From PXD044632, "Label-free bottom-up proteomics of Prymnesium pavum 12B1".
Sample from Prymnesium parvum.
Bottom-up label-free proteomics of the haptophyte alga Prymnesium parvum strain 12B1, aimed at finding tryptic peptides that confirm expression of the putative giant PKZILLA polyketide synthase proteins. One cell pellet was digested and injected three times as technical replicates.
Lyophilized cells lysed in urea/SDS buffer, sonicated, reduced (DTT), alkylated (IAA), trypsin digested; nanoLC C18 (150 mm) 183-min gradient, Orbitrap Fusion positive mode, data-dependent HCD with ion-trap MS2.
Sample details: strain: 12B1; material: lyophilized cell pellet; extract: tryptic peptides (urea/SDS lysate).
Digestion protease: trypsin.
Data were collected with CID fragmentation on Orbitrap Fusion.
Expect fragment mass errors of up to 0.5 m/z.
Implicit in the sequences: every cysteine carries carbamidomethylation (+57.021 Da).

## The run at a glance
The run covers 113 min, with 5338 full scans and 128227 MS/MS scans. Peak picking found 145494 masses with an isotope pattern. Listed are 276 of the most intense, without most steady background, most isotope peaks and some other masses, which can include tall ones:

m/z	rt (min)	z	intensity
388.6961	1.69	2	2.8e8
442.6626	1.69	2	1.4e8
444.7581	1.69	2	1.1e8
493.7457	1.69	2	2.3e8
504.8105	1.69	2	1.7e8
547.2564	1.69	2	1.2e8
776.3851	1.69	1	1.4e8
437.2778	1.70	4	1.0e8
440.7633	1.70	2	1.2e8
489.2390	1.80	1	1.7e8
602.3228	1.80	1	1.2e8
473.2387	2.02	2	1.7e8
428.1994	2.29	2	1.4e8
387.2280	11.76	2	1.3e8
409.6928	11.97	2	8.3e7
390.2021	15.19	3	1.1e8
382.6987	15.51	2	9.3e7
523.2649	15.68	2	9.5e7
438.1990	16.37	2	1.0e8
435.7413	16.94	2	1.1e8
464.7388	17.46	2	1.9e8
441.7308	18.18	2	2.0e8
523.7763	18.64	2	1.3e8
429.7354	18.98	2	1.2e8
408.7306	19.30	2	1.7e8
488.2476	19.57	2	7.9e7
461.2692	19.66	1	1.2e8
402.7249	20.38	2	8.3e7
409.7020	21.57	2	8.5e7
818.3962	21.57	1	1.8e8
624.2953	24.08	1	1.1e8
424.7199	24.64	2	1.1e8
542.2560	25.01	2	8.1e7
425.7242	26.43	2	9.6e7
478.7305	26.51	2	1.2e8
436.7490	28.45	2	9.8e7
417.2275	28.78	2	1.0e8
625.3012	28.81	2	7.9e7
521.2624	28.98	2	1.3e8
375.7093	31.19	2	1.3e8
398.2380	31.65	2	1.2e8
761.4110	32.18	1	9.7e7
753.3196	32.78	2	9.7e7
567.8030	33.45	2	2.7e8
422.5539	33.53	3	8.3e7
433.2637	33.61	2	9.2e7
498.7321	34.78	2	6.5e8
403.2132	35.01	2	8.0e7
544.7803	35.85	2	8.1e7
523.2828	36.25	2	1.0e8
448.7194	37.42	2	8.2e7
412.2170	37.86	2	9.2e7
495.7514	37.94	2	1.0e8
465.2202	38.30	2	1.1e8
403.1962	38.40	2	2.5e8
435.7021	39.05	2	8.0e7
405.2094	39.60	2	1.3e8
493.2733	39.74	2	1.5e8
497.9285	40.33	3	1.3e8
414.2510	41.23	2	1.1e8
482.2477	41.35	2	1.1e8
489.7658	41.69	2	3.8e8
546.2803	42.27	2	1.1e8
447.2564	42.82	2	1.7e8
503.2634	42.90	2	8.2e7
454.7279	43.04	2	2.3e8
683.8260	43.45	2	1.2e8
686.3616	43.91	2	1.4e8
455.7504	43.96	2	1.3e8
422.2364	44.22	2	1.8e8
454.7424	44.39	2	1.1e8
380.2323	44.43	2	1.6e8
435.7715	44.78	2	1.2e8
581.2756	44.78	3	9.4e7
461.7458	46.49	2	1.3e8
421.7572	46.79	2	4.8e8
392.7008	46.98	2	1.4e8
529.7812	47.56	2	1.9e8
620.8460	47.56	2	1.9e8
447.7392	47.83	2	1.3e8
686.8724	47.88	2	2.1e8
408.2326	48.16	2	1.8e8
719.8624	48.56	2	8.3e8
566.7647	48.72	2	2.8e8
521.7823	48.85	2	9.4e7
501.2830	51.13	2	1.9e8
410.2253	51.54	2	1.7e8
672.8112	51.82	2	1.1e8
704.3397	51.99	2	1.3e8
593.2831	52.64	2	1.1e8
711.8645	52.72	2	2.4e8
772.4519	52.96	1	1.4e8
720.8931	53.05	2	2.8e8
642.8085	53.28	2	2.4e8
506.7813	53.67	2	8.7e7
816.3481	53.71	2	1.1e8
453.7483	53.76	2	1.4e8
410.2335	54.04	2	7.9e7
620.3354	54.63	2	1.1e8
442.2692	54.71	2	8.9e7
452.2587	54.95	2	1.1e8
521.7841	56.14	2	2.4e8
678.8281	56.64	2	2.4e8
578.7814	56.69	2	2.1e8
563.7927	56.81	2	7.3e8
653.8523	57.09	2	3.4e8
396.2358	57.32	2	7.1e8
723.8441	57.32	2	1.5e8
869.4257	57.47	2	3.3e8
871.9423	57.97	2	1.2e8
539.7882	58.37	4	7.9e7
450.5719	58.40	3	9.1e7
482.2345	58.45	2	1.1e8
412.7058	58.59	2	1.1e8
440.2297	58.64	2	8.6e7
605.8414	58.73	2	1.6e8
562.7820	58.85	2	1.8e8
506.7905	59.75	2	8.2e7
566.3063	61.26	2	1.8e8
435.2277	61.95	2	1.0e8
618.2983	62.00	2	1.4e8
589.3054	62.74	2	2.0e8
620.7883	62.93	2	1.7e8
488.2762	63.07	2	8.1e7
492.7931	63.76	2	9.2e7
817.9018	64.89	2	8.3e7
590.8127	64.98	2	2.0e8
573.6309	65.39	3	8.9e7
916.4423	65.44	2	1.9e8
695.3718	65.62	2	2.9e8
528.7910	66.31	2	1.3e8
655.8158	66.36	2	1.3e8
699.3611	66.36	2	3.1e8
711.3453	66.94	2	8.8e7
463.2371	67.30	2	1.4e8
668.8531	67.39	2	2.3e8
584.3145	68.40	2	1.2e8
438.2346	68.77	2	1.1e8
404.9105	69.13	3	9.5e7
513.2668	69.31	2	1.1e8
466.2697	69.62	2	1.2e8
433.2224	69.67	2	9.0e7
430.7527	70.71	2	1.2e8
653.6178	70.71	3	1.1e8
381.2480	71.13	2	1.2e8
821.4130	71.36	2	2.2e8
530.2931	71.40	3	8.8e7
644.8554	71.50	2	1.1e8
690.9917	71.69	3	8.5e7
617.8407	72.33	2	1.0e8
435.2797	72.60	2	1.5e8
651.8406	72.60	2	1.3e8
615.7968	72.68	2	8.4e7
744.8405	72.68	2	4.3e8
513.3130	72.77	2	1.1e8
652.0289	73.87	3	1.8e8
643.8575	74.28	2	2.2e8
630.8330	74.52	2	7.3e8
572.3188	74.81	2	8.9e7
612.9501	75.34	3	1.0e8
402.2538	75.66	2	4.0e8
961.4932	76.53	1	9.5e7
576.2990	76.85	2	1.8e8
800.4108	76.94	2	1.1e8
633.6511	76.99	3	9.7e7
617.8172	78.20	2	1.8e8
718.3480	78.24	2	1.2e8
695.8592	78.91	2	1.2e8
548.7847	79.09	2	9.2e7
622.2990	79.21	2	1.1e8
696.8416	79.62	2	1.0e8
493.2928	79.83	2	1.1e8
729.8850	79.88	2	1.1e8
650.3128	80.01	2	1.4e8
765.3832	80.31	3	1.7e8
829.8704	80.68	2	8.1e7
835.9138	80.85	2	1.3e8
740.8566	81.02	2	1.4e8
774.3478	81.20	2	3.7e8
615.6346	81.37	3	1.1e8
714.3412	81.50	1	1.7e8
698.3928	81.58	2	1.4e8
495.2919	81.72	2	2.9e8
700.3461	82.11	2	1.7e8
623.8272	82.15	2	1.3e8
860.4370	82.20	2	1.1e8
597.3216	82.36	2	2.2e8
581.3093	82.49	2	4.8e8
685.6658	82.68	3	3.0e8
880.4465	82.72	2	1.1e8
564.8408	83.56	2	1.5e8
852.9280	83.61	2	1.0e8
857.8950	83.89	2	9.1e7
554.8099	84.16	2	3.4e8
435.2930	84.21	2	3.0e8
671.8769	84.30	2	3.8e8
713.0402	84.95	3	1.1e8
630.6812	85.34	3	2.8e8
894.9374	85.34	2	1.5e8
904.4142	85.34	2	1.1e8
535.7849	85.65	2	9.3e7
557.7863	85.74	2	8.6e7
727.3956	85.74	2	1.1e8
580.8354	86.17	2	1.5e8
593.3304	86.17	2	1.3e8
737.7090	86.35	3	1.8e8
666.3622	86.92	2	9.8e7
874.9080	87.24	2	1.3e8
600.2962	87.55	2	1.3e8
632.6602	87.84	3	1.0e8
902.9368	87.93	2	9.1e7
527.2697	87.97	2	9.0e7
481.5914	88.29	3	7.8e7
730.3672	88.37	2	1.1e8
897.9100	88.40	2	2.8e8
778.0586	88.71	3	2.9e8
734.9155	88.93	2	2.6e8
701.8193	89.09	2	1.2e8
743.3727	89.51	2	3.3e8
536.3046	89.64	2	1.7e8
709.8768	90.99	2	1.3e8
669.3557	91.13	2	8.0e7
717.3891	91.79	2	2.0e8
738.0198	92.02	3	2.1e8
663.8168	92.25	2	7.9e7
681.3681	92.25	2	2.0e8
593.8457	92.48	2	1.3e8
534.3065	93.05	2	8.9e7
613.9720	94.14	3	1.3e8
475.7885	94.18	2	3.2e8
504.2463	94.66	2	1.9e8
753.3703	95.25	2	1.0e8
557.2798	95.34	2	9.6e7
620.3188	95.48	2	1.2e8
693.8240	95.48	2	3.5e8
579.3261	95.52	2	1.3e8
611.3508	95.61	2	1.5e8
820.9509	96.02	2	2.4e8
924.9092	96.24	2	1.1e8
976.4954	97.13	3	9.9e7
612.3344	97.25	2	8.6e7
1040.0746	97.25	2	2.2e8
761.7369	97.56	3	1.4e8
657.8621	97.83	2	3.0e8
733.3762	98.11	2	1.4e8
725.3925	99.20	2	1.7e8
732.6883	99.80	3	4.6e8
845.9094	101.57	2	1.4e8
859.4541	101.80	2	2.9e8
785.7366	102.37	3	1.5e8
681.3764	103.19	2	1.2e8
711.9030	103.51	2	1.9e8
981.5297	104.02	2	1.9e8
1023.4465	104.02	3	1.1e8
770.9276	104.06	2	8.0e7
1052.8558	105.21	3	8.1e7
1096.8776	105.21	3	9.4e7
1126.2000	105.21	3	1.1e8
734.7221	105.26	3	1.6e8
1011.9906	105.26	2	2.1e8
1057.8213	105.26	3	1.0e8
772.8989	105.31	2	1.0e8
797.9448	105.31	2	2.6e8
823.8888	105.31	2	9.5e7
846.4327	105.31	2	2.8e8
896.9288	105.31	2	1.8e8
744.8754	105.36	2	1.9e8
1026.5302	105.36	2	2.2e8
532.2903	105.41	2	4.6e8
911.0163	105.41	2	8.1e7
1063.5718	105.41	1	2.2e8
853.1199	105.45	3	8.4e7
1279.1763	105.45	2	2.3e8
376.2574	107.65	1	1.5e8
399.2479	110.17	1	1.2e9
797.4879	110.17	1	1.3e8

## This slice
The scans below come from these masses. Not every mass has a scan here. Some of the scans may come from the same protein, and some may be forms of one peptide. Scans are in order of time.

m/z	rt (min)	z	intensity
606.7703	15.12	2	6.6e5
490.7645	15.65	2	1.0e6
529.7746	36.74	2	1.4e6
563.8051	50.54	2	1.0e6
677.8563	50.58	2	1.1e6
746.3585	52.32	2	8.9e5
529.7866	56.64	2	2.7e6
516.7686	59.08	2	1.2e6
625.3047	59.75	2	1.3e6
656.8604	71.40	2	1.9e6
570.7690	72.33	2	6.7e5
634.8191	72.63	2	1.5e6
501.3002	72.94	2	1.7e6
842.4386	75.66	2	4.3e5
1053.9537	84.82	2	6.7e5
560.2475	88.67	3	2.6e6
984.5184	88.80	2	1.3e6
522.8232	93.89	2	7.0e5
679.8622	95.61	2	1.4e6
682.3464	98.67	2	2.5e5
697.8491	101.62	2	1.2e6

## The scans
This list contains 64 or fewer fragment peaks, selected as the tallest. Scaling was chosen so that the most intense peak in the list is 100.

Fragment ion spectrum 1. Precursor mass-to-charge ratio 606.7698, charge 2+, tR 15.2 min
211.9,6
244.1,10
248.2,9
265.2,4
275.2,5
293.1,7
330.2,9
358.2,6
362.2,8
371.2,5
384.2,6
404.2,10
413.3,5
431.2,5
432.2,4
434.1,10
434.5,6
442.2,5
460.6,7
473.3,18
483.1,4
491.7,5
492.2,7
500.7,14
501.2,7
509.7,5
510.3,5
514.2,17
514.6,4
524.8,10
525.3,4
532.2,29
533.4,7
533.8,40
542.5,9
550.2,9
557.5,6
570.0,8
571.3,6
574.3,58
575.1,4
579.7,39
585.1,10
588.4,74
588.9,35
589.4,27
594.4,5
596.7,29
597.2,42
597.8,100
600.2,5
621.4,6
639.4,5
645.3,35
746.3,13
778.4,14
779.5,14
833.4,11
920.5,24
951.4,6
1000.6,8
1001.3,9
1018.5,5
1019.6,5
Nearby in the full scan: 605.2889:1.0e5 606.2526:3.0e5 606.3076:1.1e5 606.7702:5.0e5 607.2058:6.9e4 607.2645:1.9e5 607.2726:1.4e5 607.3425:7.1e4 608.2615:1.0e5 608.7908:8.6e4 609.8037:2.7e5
Labelled peaks: y2+ 244.1, a2+ 265.2, b2-H2O+ 275.2, b2+ 293.1, y3+ 358.2, b3-H2O+ 362.2, y4+ 473.3, y10++ 542.5, b5-H2O+ 550.2, y5+ 574.3, y5+ iso1 575.1, precursor-H2O++ 597.8, b6-H2O+ 621.4, b6+ 639.4, y6+ 645.3, y7+ 746.3, y8+ 833.4, y9+ 920.5, b9-H2O+ 951.4
Best candidate: EYSSTATDNPK (near certain)

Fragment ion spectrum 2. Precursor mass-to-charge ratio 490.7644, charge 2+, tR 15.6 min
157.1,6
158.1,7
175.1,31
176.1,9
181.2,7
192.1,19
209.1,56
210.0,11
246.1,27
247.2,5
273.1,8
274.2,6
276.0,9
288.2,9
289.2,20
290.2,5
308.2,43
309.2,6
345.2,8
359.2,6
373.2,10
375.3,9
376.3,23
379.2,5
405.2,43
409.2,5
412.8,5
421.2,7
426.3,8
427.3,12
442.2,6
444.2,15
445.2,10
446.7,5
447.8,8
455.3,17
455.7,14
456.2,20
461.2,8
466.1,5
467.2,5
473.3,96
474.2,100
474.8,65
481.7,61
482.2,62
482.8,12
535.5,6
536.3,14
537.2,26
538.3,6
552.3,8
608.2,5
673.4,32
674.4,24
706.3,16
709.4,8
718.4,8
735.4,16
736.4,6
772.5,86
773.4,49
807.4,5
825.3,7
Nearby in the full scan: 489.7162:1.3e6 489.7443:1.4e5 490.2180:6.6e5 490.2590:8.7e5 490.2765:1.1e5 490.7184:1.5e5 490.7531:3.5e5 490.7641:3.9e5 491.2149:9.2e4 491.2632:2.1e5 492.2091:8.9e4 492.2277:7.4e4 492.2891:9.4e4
Labelled peaks: y1-H2O+ 157.1, y1-NH3+ 158.1, y1+ 175.1, a2+ 181.2, b2+ 209.1, y2+ 246.1, b3+ 308.2, y3+ 375.3, b4+ 379.2, y8++ 455.3, precursor-H2O++ 482.2, y6+ 673.4, b7-NH3+ 718.4, b7+ 735.4, b7+ iso1 736.4, y7+ 772.5, y7+ iso1 773.4
Best candidate: AHVANLEAR (near certain)

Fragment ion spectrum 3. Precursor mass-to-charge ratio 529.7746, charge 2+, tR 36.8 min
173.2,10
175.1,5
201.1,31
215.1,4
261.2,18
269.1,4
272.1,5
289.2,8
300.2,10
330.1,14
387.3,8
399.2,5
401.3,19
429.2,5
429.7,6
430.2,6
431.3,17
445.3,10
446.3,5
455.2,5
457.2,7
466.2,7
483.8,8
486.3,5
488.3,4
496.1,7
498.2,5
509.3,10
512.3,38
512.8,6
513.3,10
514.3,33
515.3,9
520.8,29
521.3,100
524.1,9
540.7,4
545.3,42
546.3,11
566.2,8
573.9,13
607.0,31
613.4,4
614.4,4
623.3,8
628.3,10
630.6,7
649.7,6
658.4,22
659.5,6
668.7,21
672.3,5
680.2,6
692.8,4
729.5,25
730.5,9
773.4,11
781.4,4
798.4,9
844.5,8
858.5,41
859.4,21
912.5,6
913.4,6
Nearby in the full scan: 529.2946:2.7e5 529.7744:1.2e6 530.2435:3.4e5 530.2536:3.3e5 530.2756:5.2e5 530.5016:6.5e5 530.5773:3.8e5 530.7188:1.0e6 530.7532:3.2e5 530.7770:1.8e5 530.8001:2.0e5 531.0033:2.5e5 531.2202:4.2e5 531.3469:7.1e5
Labelled peaks: a2+ 173.2, b2+ 201.1, y2+ 261.2, b3+ 330.1, b4+ 401.3, y8++ 429.7, y4+ 431.3, a5+ 486.3, b5+ 514.3, b5+ iso1 515.3, precursor-H2O++ 520.8, y5+ 545.3, y5+ iso1 546.3, b6+ 628.3, y6+ 658.4, y6+ iso1 659.5, y7+ 729.5, y7+ iso1 730.5, b8-NH3+ 781.4, b8+ 798.4, y8+ 858.5, y8+ iso1 859.4, b9+ 912.5
Best candidate: AEEALNGLNK (near certain)

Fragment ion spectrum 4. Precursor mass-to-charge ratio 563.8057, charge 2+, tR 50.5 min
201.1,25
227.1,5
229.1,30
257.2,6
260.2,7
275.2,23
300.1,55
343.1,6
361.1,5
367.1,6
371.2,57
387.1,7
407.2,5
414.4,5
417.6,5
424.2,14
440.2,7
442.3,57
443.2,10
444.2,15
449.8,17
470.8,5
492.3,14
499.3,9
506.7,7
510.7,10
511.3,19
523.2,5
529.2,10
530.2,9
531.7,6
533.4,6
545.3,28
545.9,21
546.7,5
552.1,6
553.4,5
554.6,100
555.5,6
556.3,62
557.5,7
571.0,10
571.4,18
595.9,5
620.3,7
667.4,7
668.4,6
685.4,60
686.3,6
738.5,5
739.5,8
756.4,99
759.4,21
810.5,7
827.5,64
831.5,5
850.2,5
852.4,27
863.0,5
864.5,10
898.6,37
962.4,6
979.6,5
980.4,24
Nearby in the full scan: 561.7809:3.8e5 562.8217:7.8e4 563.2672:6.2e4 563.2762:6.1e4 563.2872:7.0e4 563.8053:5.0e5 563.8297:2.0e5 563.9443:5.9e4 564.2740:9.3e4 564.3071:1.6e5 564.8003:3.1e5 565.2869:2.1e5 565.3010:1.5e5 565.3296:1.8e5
Labelled peaks: a2+ 201.1, b2+ 229.1, y2-H2O+ 257.2, y2+ 275.2, b3+ 300.1, b4+ 371.2, b5-H2O+ 424.2, b5+ 442.3, b5+ iso1 443.2, y9++ 449.8, b6-H2O+ 553.4, precursor-H2O++ 554.6, y5+ 556.3, y5+ iso1 557.5, b6+ 571.4, y6-H2O+ 667.4, y6+ 685.4, y6+ iso1 686.3, y7-H2O+ 738.5, b8+ 739.5, y7+ 756.4, y8-NH3+ 810.5, y8+ 827.5, b9+ 852.4, y9+ 898.6, b10-H2O+ 962.4, b10+ 980.4
Best candidate: DLAAAEPAIQK (near certain)

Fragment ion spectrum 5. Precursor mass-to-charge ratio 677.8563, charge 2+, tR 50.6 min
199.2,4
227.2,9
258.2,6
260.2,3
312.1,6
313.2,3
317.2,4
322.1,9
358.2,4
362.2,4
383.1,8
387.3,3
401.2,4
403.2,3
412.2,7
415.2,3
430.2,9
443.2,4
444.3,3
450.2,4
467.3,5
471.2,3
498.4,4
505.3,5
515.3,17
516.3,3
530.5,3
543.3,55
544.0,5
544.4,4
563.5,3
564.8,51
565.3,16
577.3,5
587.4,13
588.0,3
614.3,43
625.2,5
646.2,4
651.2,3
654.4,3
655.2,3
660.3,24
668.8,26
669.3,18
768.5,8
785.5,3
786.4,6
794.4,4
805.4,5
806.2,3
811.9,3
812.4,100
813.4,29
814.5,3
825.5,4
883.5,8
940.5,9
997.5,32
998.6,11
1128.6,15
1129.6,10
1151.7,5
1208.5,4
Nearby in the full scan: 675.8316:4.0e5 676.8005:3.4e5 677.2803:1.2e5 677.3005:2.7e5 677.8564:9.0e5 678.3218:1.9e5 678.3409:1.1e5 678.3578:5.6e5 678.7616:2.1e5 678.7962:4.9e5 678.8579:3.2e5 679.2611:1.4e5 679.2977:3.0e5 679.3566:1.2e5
Labelled peaks: a2+ 199.2, b2+ 227.2, b3+ 358.2, y4+ 362.2, a4+ 387.3, a6+ 515.3, b6+ 543.3, y13++ 564.8, y7+ 587.4, precursor-H2O++ 668.8, b8+ 768.5, y9-H2O+ 794.4, y9+ 812.4, y9+ iso1 813.4, b9+ 825.5, y10+ 883.5, y11+ 940.5, y12+ 997.5, y12+ iso1 998.6, y13+ 1128.6, y13+ iso1 1129.6, b13+ 1151.7, b14+ 1208.5
Best candidate: LIMGGAPQGPAGTGK (near certain)

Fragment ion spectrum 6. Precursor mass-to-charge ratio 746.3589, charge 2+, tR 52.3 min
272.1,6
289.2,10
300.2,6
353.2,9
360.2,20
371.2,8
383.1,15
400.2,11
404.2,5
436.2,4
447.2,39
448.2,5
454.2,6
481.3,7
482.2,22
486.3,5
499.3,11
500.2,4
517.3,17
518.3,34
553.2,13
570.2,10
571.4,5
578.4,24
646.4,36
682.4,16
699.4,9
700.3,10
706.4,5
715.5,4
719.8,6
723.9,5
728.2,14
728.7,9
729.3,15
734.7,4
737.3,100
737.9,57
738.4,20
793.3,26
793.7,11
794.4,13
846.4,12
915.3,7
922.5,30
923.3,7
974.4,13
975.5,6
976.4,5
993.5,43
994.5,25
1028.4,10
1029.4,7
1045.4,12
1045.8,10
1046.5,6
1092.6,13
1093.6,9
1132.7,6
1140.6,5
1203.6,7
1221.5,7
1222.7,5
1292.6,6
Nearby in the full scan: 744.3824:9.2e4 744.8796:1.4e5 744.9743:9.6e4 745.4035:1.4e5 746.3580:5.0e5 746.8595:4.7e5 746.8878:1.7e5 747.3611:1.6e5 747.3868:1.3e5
Labelled peaks: y2-NH3+ 272.1, y2+ 289.2, y3+ 360.2, b4-NH3+ 383.1, b4+ 400.2, y4+ 447.2, y4+ iso1 448.2, b5-H2O+ 481.3, b5-NH3+ 482.2, b5+ 499.3, y5+ 518.3, b6-NH3+ 553.2, b6+ 570.2, b6+ iso1 571.4, y6+ 646.4, b7-NH3+ or y13++ 682.4, b7+ 699.4, precursor-H2O++ 737.3, y7+ 793.3, b8+ 846.4, y8+ 922.5, y8+ iso1 923.3, b9+ 974.4, y9+ 993.5, y9+ iso1 994.5, b10-NH3+ 1028.4, b10-NH3+ iso1 1029.4, b10+ 1045.4, y10+ 1092.6, y10+ iso1 1093.6, b11+ 1132.7, y11+ 1221.5, y11+ iso1 1222.7, y12+ 1292.6
Best candidate: QAAEVAEFQASANR (near certain)

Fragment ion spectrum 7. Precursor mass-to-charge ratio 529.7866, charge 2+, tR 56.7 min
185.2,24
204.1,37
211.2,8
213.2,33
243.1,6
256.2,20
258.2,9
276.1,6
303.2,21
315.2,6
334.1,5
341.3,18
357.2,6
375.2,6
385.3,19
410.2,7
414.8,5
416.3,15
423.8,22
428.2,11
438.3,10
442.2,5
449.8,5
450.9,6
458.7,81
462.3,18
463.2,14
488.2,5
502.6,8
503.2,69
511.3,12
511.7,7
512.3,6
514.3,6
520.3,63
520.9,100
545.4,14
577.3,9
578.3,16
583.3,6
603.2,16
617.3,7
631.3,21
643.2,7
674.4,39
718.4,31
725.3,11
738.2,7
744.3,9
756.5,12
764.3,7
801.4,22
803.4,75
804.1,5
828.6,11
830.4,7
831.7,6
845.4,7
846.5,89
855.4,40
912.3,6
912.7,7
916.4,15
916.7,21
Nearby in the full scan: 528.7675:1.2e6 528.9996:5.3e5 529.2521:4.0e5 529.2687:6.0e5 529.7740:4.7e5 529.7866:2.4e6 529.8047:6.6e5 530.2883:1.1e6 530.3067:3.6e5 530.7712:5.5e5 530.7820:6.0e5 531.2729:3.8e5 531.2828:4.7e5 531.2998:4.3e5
Labelled peaks: y2+ 204.1, b3+ 256.2, y3+ 303.2, a4+ 357.2, b4+ 385.3, y4+ 416.3, y8++ 458.7, b5+ 514.3, precursor-H2O++ 520.9, y5+ 545.4, b6+ 643.2, y6+ 674.4, b7+ 756.5, y7+ 803.4, b8+ 855.4, b9+ 912.3, y8+ 916.4
Best candidate: AAIEEEIVGK (near certain)

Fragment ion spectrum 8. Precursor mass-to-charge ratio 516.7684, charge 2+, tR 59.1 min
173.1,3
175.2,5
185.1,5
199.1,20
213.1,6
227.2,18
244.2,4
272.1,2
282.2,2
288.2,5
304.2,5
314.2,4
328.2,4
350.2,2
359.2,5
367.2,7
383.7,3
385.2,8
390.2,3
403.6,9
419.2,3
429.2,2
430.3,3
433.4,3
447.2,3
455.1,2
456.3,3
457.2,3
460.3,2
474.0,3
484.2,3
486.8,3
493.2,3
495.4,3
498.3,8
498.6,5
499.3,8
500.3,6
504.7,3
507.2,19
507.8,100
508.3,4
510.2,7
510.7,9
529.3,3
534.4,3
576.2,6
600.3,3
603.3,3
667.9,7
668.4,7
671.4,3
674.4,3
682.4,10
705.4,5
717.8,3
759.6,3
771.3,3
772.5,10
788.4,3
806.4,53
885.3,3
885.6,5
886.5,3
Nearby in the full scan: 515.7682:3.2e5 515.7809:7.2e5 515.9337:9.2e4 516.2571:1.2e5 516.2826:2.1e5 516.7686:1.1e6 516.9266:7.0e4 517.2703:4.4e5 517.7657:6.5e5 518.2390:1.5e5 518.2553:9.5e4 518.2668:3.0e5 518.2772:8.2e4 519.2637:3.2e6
Labelled peaks: a2+ 199.1, b2+ 227.2, b3+ 328.2, y3+ 390.2, y6++ 403.6, b4+ 457.2, precursor-H2O++ 507.8, y4+ 576.2, y5+ 705.4, y6-H2O+ 788.4, y6+ 806.4
Best candidate: LLTEWNEK (very likely)

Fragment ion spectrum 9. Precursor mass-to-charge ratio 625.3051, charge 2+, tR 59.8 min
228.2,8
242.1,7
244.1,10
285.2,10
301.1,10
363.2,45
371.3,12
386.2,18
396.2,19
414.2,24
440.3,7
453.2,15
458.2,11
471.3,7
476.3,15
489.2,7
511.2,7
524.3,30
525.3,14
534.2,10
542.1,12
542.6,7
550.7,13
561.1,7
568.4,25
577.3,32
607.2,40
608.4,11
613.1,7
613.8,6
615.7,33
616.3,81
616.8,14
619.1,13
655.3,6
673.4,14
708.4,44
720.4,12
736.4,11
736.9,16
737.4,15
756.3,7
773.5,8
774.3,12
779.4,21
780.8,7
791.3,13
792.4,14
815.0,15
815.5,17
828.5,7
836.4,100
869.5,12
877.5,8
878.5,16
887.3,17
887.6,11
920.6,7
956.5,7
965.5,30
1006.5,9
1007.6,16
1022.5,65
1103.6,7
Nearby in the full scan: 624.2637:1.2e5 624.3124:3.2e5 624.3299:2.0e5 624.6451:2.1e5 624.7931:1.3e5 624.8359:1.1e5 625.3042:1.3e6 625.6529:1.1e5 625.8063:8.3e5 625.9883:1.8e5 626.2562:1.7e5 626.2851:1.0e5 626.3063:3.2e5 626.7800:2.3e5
Labelled peaks: b3+ 228.2, b4+ 285.2, y3+ 363.2, a5+ 386.2, b5-H2O+ 396.2, b5+ 414.2, b6-H2O+ 453.2, b6+ 471.3, y4+ 476.3, b7-H2O+ 524.3, b7-H2O+ iso1 525.3, b7+ 542.1, y11++ 568.4, y5+ 577.3, precursor-H2O++ 616.3, b8-H2O+ 655.3, b8+ 673.4, y6+ 708.4, b9-H2O+ 756.3, b9+ 774.3, y7+ 779.4, y8+ 836.4, b10-H2O+ 869.5, b10+ 887.3, b11-H2O+ 956.5, y9+ 965.5, y10+ 1022.5, b12+ 1103.6
Best candidate: GGIGEGAMTLSEK (near certain)

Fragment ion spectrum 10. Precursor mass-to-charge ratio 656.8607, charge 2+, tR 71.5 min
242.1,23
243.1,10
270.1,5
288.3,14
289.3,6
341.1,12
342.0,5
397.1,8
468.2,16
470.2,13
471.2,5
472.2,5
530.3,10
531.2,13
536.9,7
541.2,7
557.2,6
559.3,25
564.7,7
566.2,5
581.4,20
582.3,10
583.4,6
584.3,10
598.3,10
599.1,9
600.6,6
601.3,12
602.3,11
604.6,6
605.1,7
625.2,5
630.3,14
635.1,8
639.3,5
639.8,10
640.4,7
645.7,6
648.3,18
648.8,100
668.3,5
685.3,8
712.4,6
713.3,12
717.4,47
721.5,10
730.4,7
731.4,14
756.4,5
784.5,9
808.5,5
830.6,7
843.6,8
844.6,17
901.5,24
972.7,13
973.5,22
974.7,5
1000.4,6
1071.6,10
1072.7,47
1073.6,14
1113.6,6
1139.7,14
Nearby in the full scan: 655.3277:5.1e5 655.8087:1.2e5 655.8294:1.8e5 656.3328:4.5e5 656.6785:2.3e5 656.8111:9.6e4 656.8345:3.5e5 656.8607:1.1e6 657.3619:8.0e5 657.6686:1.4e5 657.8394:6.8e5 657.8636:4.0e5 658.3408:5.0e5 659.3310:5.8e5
Labelled peaks: b2+ 242.1, y2-H2O+ 270.1, y2+ 288.3, b3+ 341.1, b4+ 470.2, b4+ iso1 471.2, y4+ 530.3, b5-NH3+ 566.2, y5-NH3+ 584.3, y5+ 601.3, precursor-NH3++ 648.8, y6-NH3+ 713.3, y6+ 730.4, y7+ 843.6, y8+ 972.7, y9+ 1071.6
Best candidate: IQVELEANQLR (near certain)

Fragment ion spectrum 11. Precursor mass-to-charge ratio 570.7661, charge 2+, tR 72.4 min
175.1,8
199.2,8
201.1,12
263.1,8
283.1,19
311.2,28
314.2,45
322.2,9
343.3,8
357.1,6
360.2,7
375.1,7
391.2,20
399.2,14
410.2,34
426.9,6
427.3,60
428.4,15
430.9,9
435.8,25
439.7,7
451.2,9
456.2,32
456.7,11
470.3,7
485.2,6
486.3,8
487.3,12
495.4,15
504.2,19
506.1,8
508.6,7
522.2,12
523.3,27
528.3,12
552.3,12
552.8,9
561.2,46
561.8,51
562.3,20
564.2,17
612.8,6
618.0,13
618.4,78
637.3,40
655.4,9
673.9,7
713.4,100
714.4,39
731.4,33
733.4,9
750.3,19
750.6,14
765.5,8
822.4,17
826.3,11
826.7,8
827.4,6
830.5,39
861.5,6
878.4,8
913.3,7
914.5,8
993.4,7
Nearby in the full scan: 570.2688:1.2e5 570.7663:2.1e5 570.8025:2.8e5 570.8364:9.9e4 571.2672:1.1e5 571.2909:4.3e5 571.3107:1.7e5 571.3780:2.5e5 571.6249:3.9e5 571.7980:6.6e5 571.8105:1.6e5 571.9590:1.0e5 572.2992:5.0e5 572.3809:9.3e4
Labelled peaks: y1+ 175.1, b2+ 263.1, y2+ 322.2, b3+ 391.2, y7++ 439.7, y3+ 451.2, b4-H2O+ 486.3, b4-NH3+ 487.3, b4+ 504.2, y4+ 522.2, precursor-H2O++ 561.8, y5+ 637.3, y6-NH3+ 733.4, y6+ 750.3, y7-NH3+ 861.5, y7+ 878.4, y8+ 993.4
Best candidate: FDQIDAEFR (near certain)

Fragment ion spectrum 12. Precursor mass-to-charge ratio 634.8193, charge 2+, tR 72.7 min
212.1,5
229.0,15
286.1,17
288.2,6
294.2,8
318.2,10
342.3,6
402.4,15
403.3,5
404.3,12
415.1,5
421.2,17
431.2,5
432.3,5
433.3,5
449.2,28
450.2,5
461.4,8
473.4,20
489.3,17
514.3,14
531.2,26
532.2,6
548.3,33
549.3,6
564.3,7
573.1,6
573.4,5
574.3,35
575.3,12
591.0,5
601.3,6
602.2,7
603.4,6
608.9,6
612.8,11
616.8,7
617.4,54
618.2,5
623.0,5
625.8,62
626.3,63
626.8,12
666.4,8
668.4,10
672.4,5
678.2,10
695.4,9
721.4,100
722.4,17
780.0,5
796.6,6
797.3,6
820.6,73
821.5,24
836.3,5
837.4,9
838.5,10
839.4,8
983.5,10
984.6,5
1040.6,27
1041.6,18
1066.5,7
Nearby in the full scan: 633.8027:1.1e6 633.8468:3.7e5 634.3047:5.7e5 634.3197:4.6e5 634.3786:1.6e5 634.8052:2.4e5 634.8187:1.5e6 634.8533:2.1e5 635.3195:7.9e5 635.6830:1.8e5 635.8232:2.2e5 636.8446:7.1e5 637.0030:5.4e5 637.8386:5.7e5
Labelled peaks: b2-NH3+ 212.1, b2+ 229.0, b3+ 286.1, y2+ 288.2, y3+ 402.4, y3+ iso1 403.3, a4+ 421.2, b4-H2O+ 431.2, b4-NH3+ 432.3, b4+ 449.2, b4+ iso1 450.2, y4+ 473.4, b5-NH3+ 531.2, b5-NH3+ iso1 532.2, b5+ 548.3, b5+ iso1 549.3, y5+ 574.3, y5+ iso1 575.3, precursor-H2O++ 625.8, b6-NH3+ 678.2, b6+ 695.4, y6+ 721.4, y6+ iso1 722.4, y7+ 820.6, y7+ iso1 821.5, y8+ 983.5, y8+ iso1 984.6, y9+ 1040.6, y9+ iso1 1041.6
Best candidate: NNGYVFTANLR (near certain)

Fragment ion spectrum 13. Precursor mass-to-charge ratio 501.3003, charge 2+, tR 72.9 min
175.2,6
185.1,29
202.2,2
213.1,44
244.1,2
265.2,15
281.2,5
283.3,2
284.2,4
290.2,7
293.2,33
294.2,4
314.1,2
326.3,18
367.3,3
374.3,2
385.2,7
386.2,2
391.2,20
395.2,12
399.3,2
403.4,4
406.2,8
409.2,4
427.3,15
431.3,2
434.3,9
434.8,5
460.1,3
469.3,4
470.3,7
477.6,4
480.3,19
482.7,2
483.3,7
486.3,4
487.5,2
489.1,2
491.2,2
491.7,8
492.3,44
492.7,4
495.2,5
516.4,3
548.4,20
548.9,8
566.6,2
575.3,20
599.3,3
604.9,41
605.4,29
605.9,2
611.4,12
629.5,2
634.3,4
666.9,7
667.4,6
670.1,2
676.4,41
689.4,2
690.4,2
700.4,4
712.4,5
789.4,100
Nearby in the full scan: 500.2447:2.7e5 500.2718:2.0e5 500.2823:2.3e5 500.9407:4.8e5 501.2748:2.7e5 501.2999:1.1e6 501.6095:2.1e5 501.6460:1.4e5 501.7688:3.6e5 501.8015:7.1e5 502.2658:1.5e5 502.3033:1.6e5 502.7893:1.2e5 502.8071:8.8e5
Labelled peaks: y1+ 175.2, a2+ 185.1, b2+ 213.1, y2+ 290.2, b3+ 326.3, y3+ 391.2, y7++ 395.2, a4+ 399.3, b4-H2O+ 409.2, b4+ 427.3, a5+ 470.3, b5-H2O+ 480.3, y4-H2O+ 486.3, precursor-H2O++ 492.3, y5+ 575.3, b6+ 611.4, y6+ 676.4, b7+ 712.4, y7+ 789.4
Best candidate: LVITALTDR (near certain)

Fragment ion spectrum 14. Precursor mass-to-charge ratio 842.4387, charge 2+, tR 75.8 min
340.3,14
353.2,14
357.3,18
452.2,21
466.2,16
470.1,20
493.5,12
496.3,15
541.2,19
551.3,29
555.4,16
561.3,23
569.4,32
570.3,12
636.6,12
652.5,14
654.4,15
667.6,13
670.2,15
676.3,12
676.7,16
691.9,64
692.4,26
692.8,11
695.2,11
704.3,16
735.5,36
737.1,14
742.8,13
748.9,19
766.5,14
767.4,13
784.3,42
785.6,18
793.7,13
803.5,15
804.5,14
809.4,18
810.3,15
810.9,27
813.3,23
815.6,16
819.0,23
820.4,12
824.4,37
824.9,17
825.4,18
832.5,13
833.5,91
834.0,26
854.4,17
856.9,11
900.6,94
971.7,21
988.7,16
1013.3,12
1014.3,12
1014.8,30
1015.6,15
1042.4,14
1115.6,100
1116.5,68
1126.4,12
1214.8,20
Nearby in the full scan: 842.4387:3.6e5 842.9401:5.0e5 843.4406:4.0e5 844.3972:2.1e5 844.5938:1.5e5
Labelled peaks: b5-H2O+ 452.2, b5+ 470.1, b6-H2O+ 551.3, y5+ 561.3, b6+ 569.4, b6+ iso1 570.3, b7-H2O+ 652.5, b7+ 670.2, y13++ 691.9, y14++ 735.5, b8+ 784.3, y7+ 803.5, precursor-H2O++ 833.5, y8+ 900.6, y9+ 1014.8, y10+ 1115.6, y10+ iso1 1116.5, y11+ 1214.8
Best candidate: VDSPAVTNPELTEAIK (near certain)

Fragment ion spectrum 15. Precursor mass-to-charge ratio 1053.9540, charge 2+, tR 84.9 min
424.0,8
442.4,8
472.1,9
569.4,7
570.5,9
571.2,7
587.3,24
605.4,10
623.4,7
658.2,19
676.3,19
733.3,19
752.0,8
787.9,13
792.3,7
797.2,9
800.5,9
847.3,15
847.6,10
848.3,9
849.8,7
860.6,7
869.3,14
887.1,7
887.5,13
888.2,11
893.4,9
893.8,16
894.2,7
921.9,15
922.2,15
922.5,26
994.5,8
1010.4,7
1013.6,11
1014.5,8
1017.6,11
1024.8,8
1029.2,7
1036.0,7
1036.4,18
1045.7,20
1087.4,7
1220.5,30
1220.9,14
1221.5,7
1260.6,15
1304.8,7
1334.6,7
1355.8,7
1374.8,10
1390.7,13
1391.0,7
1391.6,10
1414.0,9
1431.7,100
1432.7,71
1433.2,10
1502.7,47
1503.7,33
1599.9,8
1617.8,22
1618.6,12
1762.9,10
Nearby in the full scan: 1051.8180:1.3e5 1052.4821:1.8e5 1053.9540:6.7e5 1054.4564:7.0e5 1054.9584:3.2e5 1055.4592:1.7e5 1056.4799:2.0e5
Labelled peaks: b5-H2O+ 472.1, y4+ 570.5, b6-H2O+ 587.3, b6+ 605.4, b7+ 676.3, y5+ 733.3, y12++ 752.0, y13-H2O++ 800.5, y6+ 847.6, b9+ 887.5, y15++ 893.4, y16++ 922.2, y7+ 994.5, y9+ 1220.5, b12+ 1260.6, y10+ 1334.6, b13+ 1374.8, y11+ 1431.7, y11+ iso1 1432.7, y12+ 1502.7, y12+ iso1 1503.7, y13+ 1617.8, y13+ iso1 1618.6
Best candidate: YTGPADAPNPEFNYEYMK (near certain)

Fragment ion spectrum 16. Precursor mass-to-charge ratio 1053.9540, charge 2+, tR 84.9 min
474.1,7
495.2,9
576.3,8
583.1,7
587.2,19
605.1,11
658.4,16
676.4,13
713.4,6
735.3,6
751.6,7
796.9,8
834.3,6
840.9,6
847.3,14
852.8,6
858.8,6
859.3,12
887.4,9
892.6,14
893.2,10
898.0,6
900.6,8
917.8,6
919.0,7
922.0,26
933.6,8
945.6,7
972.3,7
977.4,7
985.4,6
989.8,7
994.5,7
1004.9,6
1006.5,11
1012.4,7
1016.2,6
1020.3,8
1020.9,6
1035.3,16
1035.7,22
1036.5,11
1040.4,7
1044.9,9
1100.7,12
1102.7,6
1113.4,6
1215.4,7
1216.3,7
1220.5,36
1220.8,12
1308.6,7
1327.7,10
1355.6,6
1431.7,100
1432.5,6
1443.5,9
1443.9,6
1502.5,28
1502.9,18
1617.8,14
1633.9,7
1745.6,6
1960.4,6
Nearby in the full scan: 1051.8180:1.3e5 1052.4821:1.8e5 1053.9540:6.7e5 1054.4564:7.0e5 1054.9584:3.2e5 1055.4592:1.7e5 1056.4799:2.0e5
Same precursor as scan 15 and at about the same time. Recurring here: that scan's y6+, y7+, y9+, y11+, y12+, y13+, y15++ and y16++.
Labelled peaks: b6-H2O+ 587.2, b6+ 605.1, b7-H2O+ 658.4, b7+ 676.4, y6+ 847.3, b9+ 887.4, y15++ 893.2, y16++ 922.0, y7-NH3+ 977.4, y7+ 994.5, precursor-H2O++ 1044.9, b11+ 1113.4, y9+ 1220.5, y11+ 1431.7, y11+ iso1 1432.5, y12+ 1502.5, y13+ 1617.8
Best candidate: YTGPADAPNPEFNYEYMK (near certain)

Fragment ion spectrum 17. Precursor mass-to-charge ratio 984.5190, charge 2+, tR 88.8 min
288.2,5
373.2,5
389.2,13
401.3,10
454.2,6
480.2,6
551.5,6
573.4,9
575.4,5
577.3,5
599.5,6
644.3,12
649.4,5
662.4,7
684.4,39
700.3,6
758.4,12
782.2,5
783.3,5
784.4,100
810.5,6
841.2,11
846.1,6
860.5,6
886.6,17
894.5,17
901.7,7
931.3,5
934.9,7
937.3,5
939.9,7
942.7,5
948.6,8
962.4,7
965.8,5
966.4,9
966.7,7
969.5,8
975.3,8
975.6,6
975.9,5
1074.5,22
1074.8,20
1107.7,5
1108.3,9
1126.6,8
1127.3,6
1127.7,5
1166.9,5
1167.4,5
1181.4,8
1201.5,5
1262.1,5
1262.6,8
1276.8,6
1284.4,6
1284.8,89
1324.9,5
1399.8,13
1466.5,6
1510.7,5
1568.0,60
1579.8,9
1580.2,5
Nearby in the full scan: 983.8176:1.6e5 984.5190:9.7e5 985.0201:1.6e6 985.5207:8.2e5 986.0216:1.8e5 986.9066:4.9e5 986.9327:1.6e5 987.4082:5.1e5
Labelled peaks: b3+ 288.2, a4+ 373.2, y3+ 389.2, b4+ 401.3, b5-H2O+ 480.2, b6-H2O+ 551.5, y5+ 573.4, y6+ 644.3, b7+ 684.4, y13++ 700.3, y7+ 758.4, y15++ 784.4, y16++ 841.2, y8+ 886.6, b9+ 894.5, y9-H2O+ 969.5, precursor-H2O++ 975.3, y10+ 1074.5, y12+ 1284.8, y13+ 1399.8, b15+ 1466.5, y15+ 1568.0, b16+ 1579.8
Best candidate: TEGLPADPLSTQNAAIITR (near certain)

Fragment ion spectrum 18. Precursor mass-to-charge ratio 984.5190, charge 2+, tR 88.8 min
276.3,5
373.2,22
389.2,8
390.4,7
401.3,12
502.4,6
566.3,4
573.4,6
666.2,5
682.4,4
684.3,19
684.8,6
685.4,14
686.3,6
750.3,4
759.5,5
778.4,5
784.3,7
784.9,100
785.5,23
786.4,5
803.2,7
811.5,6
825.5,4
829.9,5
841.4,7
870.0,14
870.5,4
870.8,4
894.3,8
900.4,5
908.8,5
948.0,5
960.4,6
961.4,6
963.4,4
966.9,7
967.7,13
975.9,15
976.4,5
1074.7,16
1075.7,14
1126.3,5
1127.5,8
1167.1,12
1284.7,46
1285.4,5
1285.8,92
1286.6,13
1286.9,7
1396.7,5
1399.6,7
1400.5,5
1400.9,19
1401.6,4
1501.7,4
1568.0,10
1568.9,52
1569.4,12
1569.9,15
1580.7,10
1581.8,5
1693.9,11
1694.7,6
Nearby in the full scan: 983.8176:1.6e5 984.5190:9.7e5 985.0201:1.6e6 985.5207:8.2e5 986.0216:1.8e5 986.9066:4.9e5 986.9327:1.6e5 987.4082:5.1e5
Same precursor as scan 17 and at about the same time. Shared peaks include scan 17's b7+, b9+, y3+, y5+, y10+, y12+, y13+ and y15+.
Labelled peaks: y2+ 276.3, a4+ 373.2, y3+ 389.2, b4+ 401.3, y4+ 502.4, y5+ 573.4, b7-H2O+ 666.2, b7+ 684.3, y17++ 870.0, b9+ 894.3, b10-H2O+ 963.4, y10+ 1074.7, y12+ 1284.7, y13+ 1399.6, y13+ iso1 1400.5, y15+ 1568.0
Best candidate: TEGLPADPLSTQNAAIITR (near certain)

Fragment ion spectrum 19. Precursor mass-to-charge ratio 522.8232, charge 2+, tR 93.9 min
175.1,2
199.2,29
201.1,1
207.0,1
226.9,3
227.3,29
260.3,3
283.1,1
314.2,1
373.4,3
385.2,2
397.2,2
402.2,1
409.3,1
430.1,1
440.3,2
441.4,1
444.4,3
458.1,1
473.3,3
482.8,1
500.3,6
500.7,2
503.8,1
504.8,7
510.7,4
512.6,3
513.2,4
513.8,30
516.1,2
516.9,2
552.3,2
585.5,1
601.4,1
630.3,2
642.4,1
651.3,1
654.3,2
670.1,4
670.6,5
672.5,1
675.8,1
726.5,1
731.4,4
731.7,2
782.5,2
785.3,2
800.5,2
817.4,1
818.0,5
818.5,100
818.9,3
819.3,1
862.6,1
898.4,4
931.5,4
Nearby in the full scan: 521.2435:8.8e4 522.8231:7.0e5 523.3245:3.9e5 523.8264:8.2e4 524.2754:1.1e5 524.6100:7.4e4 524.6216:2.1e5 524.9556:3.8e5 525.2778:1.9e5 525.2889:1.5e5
Labelled peaks: a2+ 199.2, b2+ 227.3, y2+ 260.3, y3+ 373.4, y4+ 444.4, precursor-H2O++ 513.8, y5+ 630.3, y6+ 731.4, y7+ 818.5, b8+ 898.4, y8+ 931.5
Best candidate: IISTWALLK (near certain)

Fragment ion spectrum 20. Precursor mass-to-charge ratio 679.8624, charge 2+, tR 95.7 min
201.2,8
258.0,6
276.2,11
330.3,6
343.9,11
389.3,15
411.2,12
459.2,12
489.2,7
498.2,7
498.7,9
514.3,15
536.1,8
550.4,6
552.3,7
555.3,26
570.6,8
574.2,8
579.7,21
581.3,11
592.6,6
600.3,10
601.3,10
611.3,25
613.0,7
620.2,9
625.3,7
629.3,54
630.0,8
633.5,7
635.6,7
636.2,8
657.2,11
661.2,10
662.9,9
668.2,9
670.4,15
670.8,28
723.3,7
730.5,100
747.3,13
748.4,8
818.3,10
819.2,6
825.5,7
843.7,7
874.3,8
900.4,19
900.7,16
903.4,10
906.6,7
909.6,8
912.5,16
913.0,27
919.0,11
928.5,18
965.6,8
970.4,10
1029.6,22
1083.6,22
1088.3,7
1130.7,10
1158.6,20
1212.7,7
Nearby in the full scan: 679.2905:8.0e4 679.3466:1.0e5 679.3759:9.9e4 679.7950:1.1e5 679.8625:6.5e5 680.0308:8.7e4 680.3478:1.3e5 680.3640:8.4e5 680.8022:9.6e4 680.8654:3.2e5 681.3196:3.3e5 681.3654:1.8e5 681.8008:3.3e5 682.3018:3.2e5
Labelled peaks: b2+ 201.2, y2+ 276.2, b3+ 330.3, y3+ 389.3, b4+ 459.2, b5-H2O+ 498.2, b6-H2O+ 611.3, b6+ 629.3, y5+ 633.5, precursor-H2O++ 670.8, y6+ 730.5, y7-H2O+ 825.5, y7+ 843.7, y8+ 900.7, y9+ 1029.6, b10+ 1083.6, y10+ 1158.6, b11+ 1212.7
Best candidate: SLEEGLPMLIEK (near certain)

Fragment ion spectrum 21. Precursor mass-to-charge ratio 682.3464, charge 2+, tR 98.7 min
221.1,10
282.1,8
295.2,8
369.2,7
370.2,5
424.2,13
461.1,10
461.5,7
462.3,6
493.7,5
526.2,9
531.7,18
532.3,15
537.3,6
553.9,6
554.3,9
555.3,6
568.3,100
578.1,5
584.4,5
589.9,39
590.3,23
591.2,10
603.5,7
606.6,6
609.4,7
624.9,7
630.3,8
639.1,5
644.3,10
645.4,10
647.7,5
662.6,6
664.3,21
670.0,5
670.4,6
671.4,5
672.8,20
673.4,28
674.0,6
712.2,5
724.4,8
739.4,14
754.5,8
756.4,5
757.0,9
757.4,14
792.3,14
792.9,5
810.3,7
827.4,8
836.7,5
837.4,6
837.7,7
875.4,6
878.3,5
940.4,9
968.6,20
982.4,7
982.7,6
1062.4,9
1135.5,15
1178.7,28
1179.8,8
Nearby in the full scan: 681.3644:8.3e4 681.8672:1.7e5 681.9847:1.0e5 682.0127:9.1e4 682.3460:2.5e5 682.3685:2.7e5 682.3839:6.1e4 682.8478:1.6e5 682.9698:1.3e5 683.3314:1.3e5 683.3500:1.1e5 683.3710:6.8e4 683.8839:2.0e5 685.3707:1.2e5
Labelled peaks: y3+ 424.2, y4+ 537.3, b5+ 554.3, y10++ 568.3, y5-H2O+ 590.3, y5-H2O+ iso1 591.2, y11++ 624.9, precursor-H2O++ 673.4, y6+ 739.4, b7+ 756.4, b8+ 827.4, b9+ 940.4, y10+ 1135.5
Best candidate: DIPEVAMALYNK (near certain)

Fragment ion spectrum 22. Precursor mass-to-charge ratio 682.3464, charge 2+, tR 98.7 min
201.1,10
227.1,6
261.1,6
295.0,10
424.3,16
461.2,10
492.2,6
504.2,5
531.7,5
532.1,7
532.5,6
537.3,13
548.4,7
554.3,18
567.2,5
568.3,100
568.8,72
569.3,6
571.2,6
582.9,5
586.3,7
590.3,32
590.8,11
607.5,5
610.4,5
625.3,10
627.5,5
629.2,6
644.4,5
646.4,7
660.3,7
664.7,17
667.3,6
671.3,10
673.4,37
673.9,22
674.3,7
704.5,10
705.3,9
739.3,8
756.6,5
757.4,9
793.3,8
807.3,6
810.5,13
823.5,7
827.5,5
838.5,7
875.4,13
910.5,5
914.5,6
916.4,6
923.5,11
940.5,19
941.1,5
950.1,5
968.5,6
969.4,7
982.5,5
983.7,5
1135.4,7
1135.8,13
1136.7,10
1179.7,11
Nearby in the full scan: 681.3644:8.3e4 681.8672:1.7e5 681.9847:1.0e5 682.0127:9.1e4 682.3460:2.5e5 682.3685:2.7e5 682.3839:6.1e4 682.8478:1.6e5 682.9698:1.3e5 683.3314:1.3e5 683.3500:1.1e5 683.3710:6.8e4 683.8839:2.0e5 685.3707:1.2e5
The same precursor as scan 21 and at about the same time. The peaks in common include scan 21's b5+, b8+, b9+, y3+, y4+, y6+, y10+ and y10++.
Labelled peaks: a2+ 201.1, y2+ 261.1, y3+ 424.3, y4+ 537.3, b5+ 554.3, y10++ 568.3, y5-H2O+ 590.3, b6-H2O+ 607.5, b6+ 625.3, precursor-H2O++ 673.4, y6+ 739.3, y7+ 810.5, b8+ 827.5, b9+ 940.5, y10+ 1135.8, y10+ iso1 1136.7
Best candidate: DIPEVAMALYNK (near certain)

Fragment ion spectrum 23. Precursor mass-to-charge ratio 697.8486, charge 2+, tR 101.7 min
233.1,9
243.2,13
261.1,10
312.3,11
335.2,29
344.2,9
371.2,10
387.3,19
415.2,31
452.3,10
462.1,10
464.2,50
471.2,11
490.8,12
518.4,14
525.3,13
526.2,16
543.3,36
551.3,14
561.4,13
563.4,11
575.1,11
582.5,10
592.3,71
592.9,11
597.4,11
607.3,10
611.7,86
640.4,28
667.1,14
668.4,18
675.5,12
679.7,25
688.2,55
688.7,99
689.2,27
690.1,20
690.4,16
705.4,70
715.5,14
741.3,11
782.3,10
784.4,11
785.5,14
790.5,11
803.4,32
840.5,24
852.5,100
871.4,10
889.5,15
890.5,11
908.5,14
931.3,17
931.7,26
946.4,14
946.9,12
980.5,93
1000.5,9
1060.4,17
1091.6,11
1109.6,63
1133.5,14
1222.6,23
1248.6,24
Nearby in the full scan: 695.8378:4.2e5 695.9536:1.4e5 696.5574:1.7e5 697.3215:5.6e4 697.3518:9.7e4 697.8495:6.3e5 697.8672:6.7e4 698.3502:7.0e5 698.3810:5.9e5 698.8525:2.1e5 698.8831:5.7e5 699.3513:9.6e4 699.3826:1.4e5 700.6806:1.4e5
Labelled peaks: y3+ 335.2, a4+ 387.3, b4+ 415.2, y4+ 464.2, y8++ 490.8, b5-H2O+ 525.3, b5-NH3+ 526.2, b5+ 543.3, y5+ 592.3, y10++ 611.7, precursor-H2O++ 688.7, y6+ 705.4, b7-H2O+ 785.5, b7+ 803.4, y7+ 852.5, y8+ 980.5, y9+ 1109.6, y10+ 1222.6, b11+ 1248.6
Best candidate: TALEQFLQEGMK (near certain)

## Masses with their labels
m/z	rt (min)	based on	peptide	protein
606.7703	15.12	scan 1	EYSSTATDNPK	Uncharacterized protein (A0AB34K876)
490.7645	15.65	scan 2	AHVANLEAR	Uncharacterized protein (A0AB34K876)
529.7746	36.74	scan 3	AEEALNGLNK	Uncharacterized protein (A0AB34K876)
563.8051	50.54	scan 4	DLAAAEPAIQK	Uncharacterized protein (A0AB34K876)
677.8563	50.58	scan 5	LIMGGAPQGPAGTGK	Uncharacterized protein (A0AB34K876)
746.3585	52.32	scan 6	QAAEVAEFQASANR	Uncharacterized protein (A0AB34K876)
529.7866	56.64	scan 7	AAIEEEIVGK	Uncharacterized protein (A0AB34K876)
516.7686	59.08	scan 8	LLTEWNEK	Uncharacterized protein (A0AB34K876)
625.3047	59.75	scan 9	GGIGEGAMTLSEK	Uncharacterized protein (A0AB34K876)
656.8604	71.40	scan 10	IQVELEANQLR	Uncharacterized protein (A0AB34K876)
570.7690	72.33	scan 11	FDQIDAEFR	Uncharacterized protein (A0AB34K876)
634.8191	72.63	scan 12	NNGYVFTANLR	Uncharacterized protein (A0AB34K876)
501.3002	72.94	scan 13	LVITALTDR	Uncharacterized protein (A0AB34K876)
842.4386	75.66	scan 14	VDSPAVTNPELTEAIK	Uncharacterized protein (A0AB34K876)
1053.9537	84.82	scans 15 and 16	YTGPADAPNPEFNYEYMK	Uncharacterized protein (A0AB34K876)
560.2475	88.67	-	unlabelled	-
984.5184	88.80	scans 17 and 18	TEGLPADPLSTQNAAIITR	Uncharacterized protein (A0AB34K876)
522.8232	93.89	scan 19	IISTWALLK	Uncharacterized protein (A0AB34K876)
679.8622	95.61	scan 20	SLEEGLPMLIEK	Uncharacterized protein (A0AB34K876)
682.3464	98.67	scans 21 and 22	DIPEVAMALYNK	Uncharacterized protein (A0AB34K876)
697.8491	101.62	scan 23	TALEQFLQEGMK	Uncharacterized protein (A0AB34K876)

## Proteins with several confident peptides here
- Scans 1, 2, 3, 4, 5, 6, 7, 8, 9, 10, 11, 12, 13, 14, 15, 16, 17, 18, 19, 20, 21, 22 and 23: 20 peptides of Uncharacterized protein (AB1Y20_001598, A0AB34K876). These scans cover residues 683-694, 982-992, 1013-1024, 1238-1245, 1421-1429, 1524-1532, 1829-1837, 1848-1862, 2087-2102, 2203-2213, 3126-3170, 3247-3264, 3316-3324, 3446-3464, 3508-3519, 4221-4233 and 4470-4480 of its 4575 residues.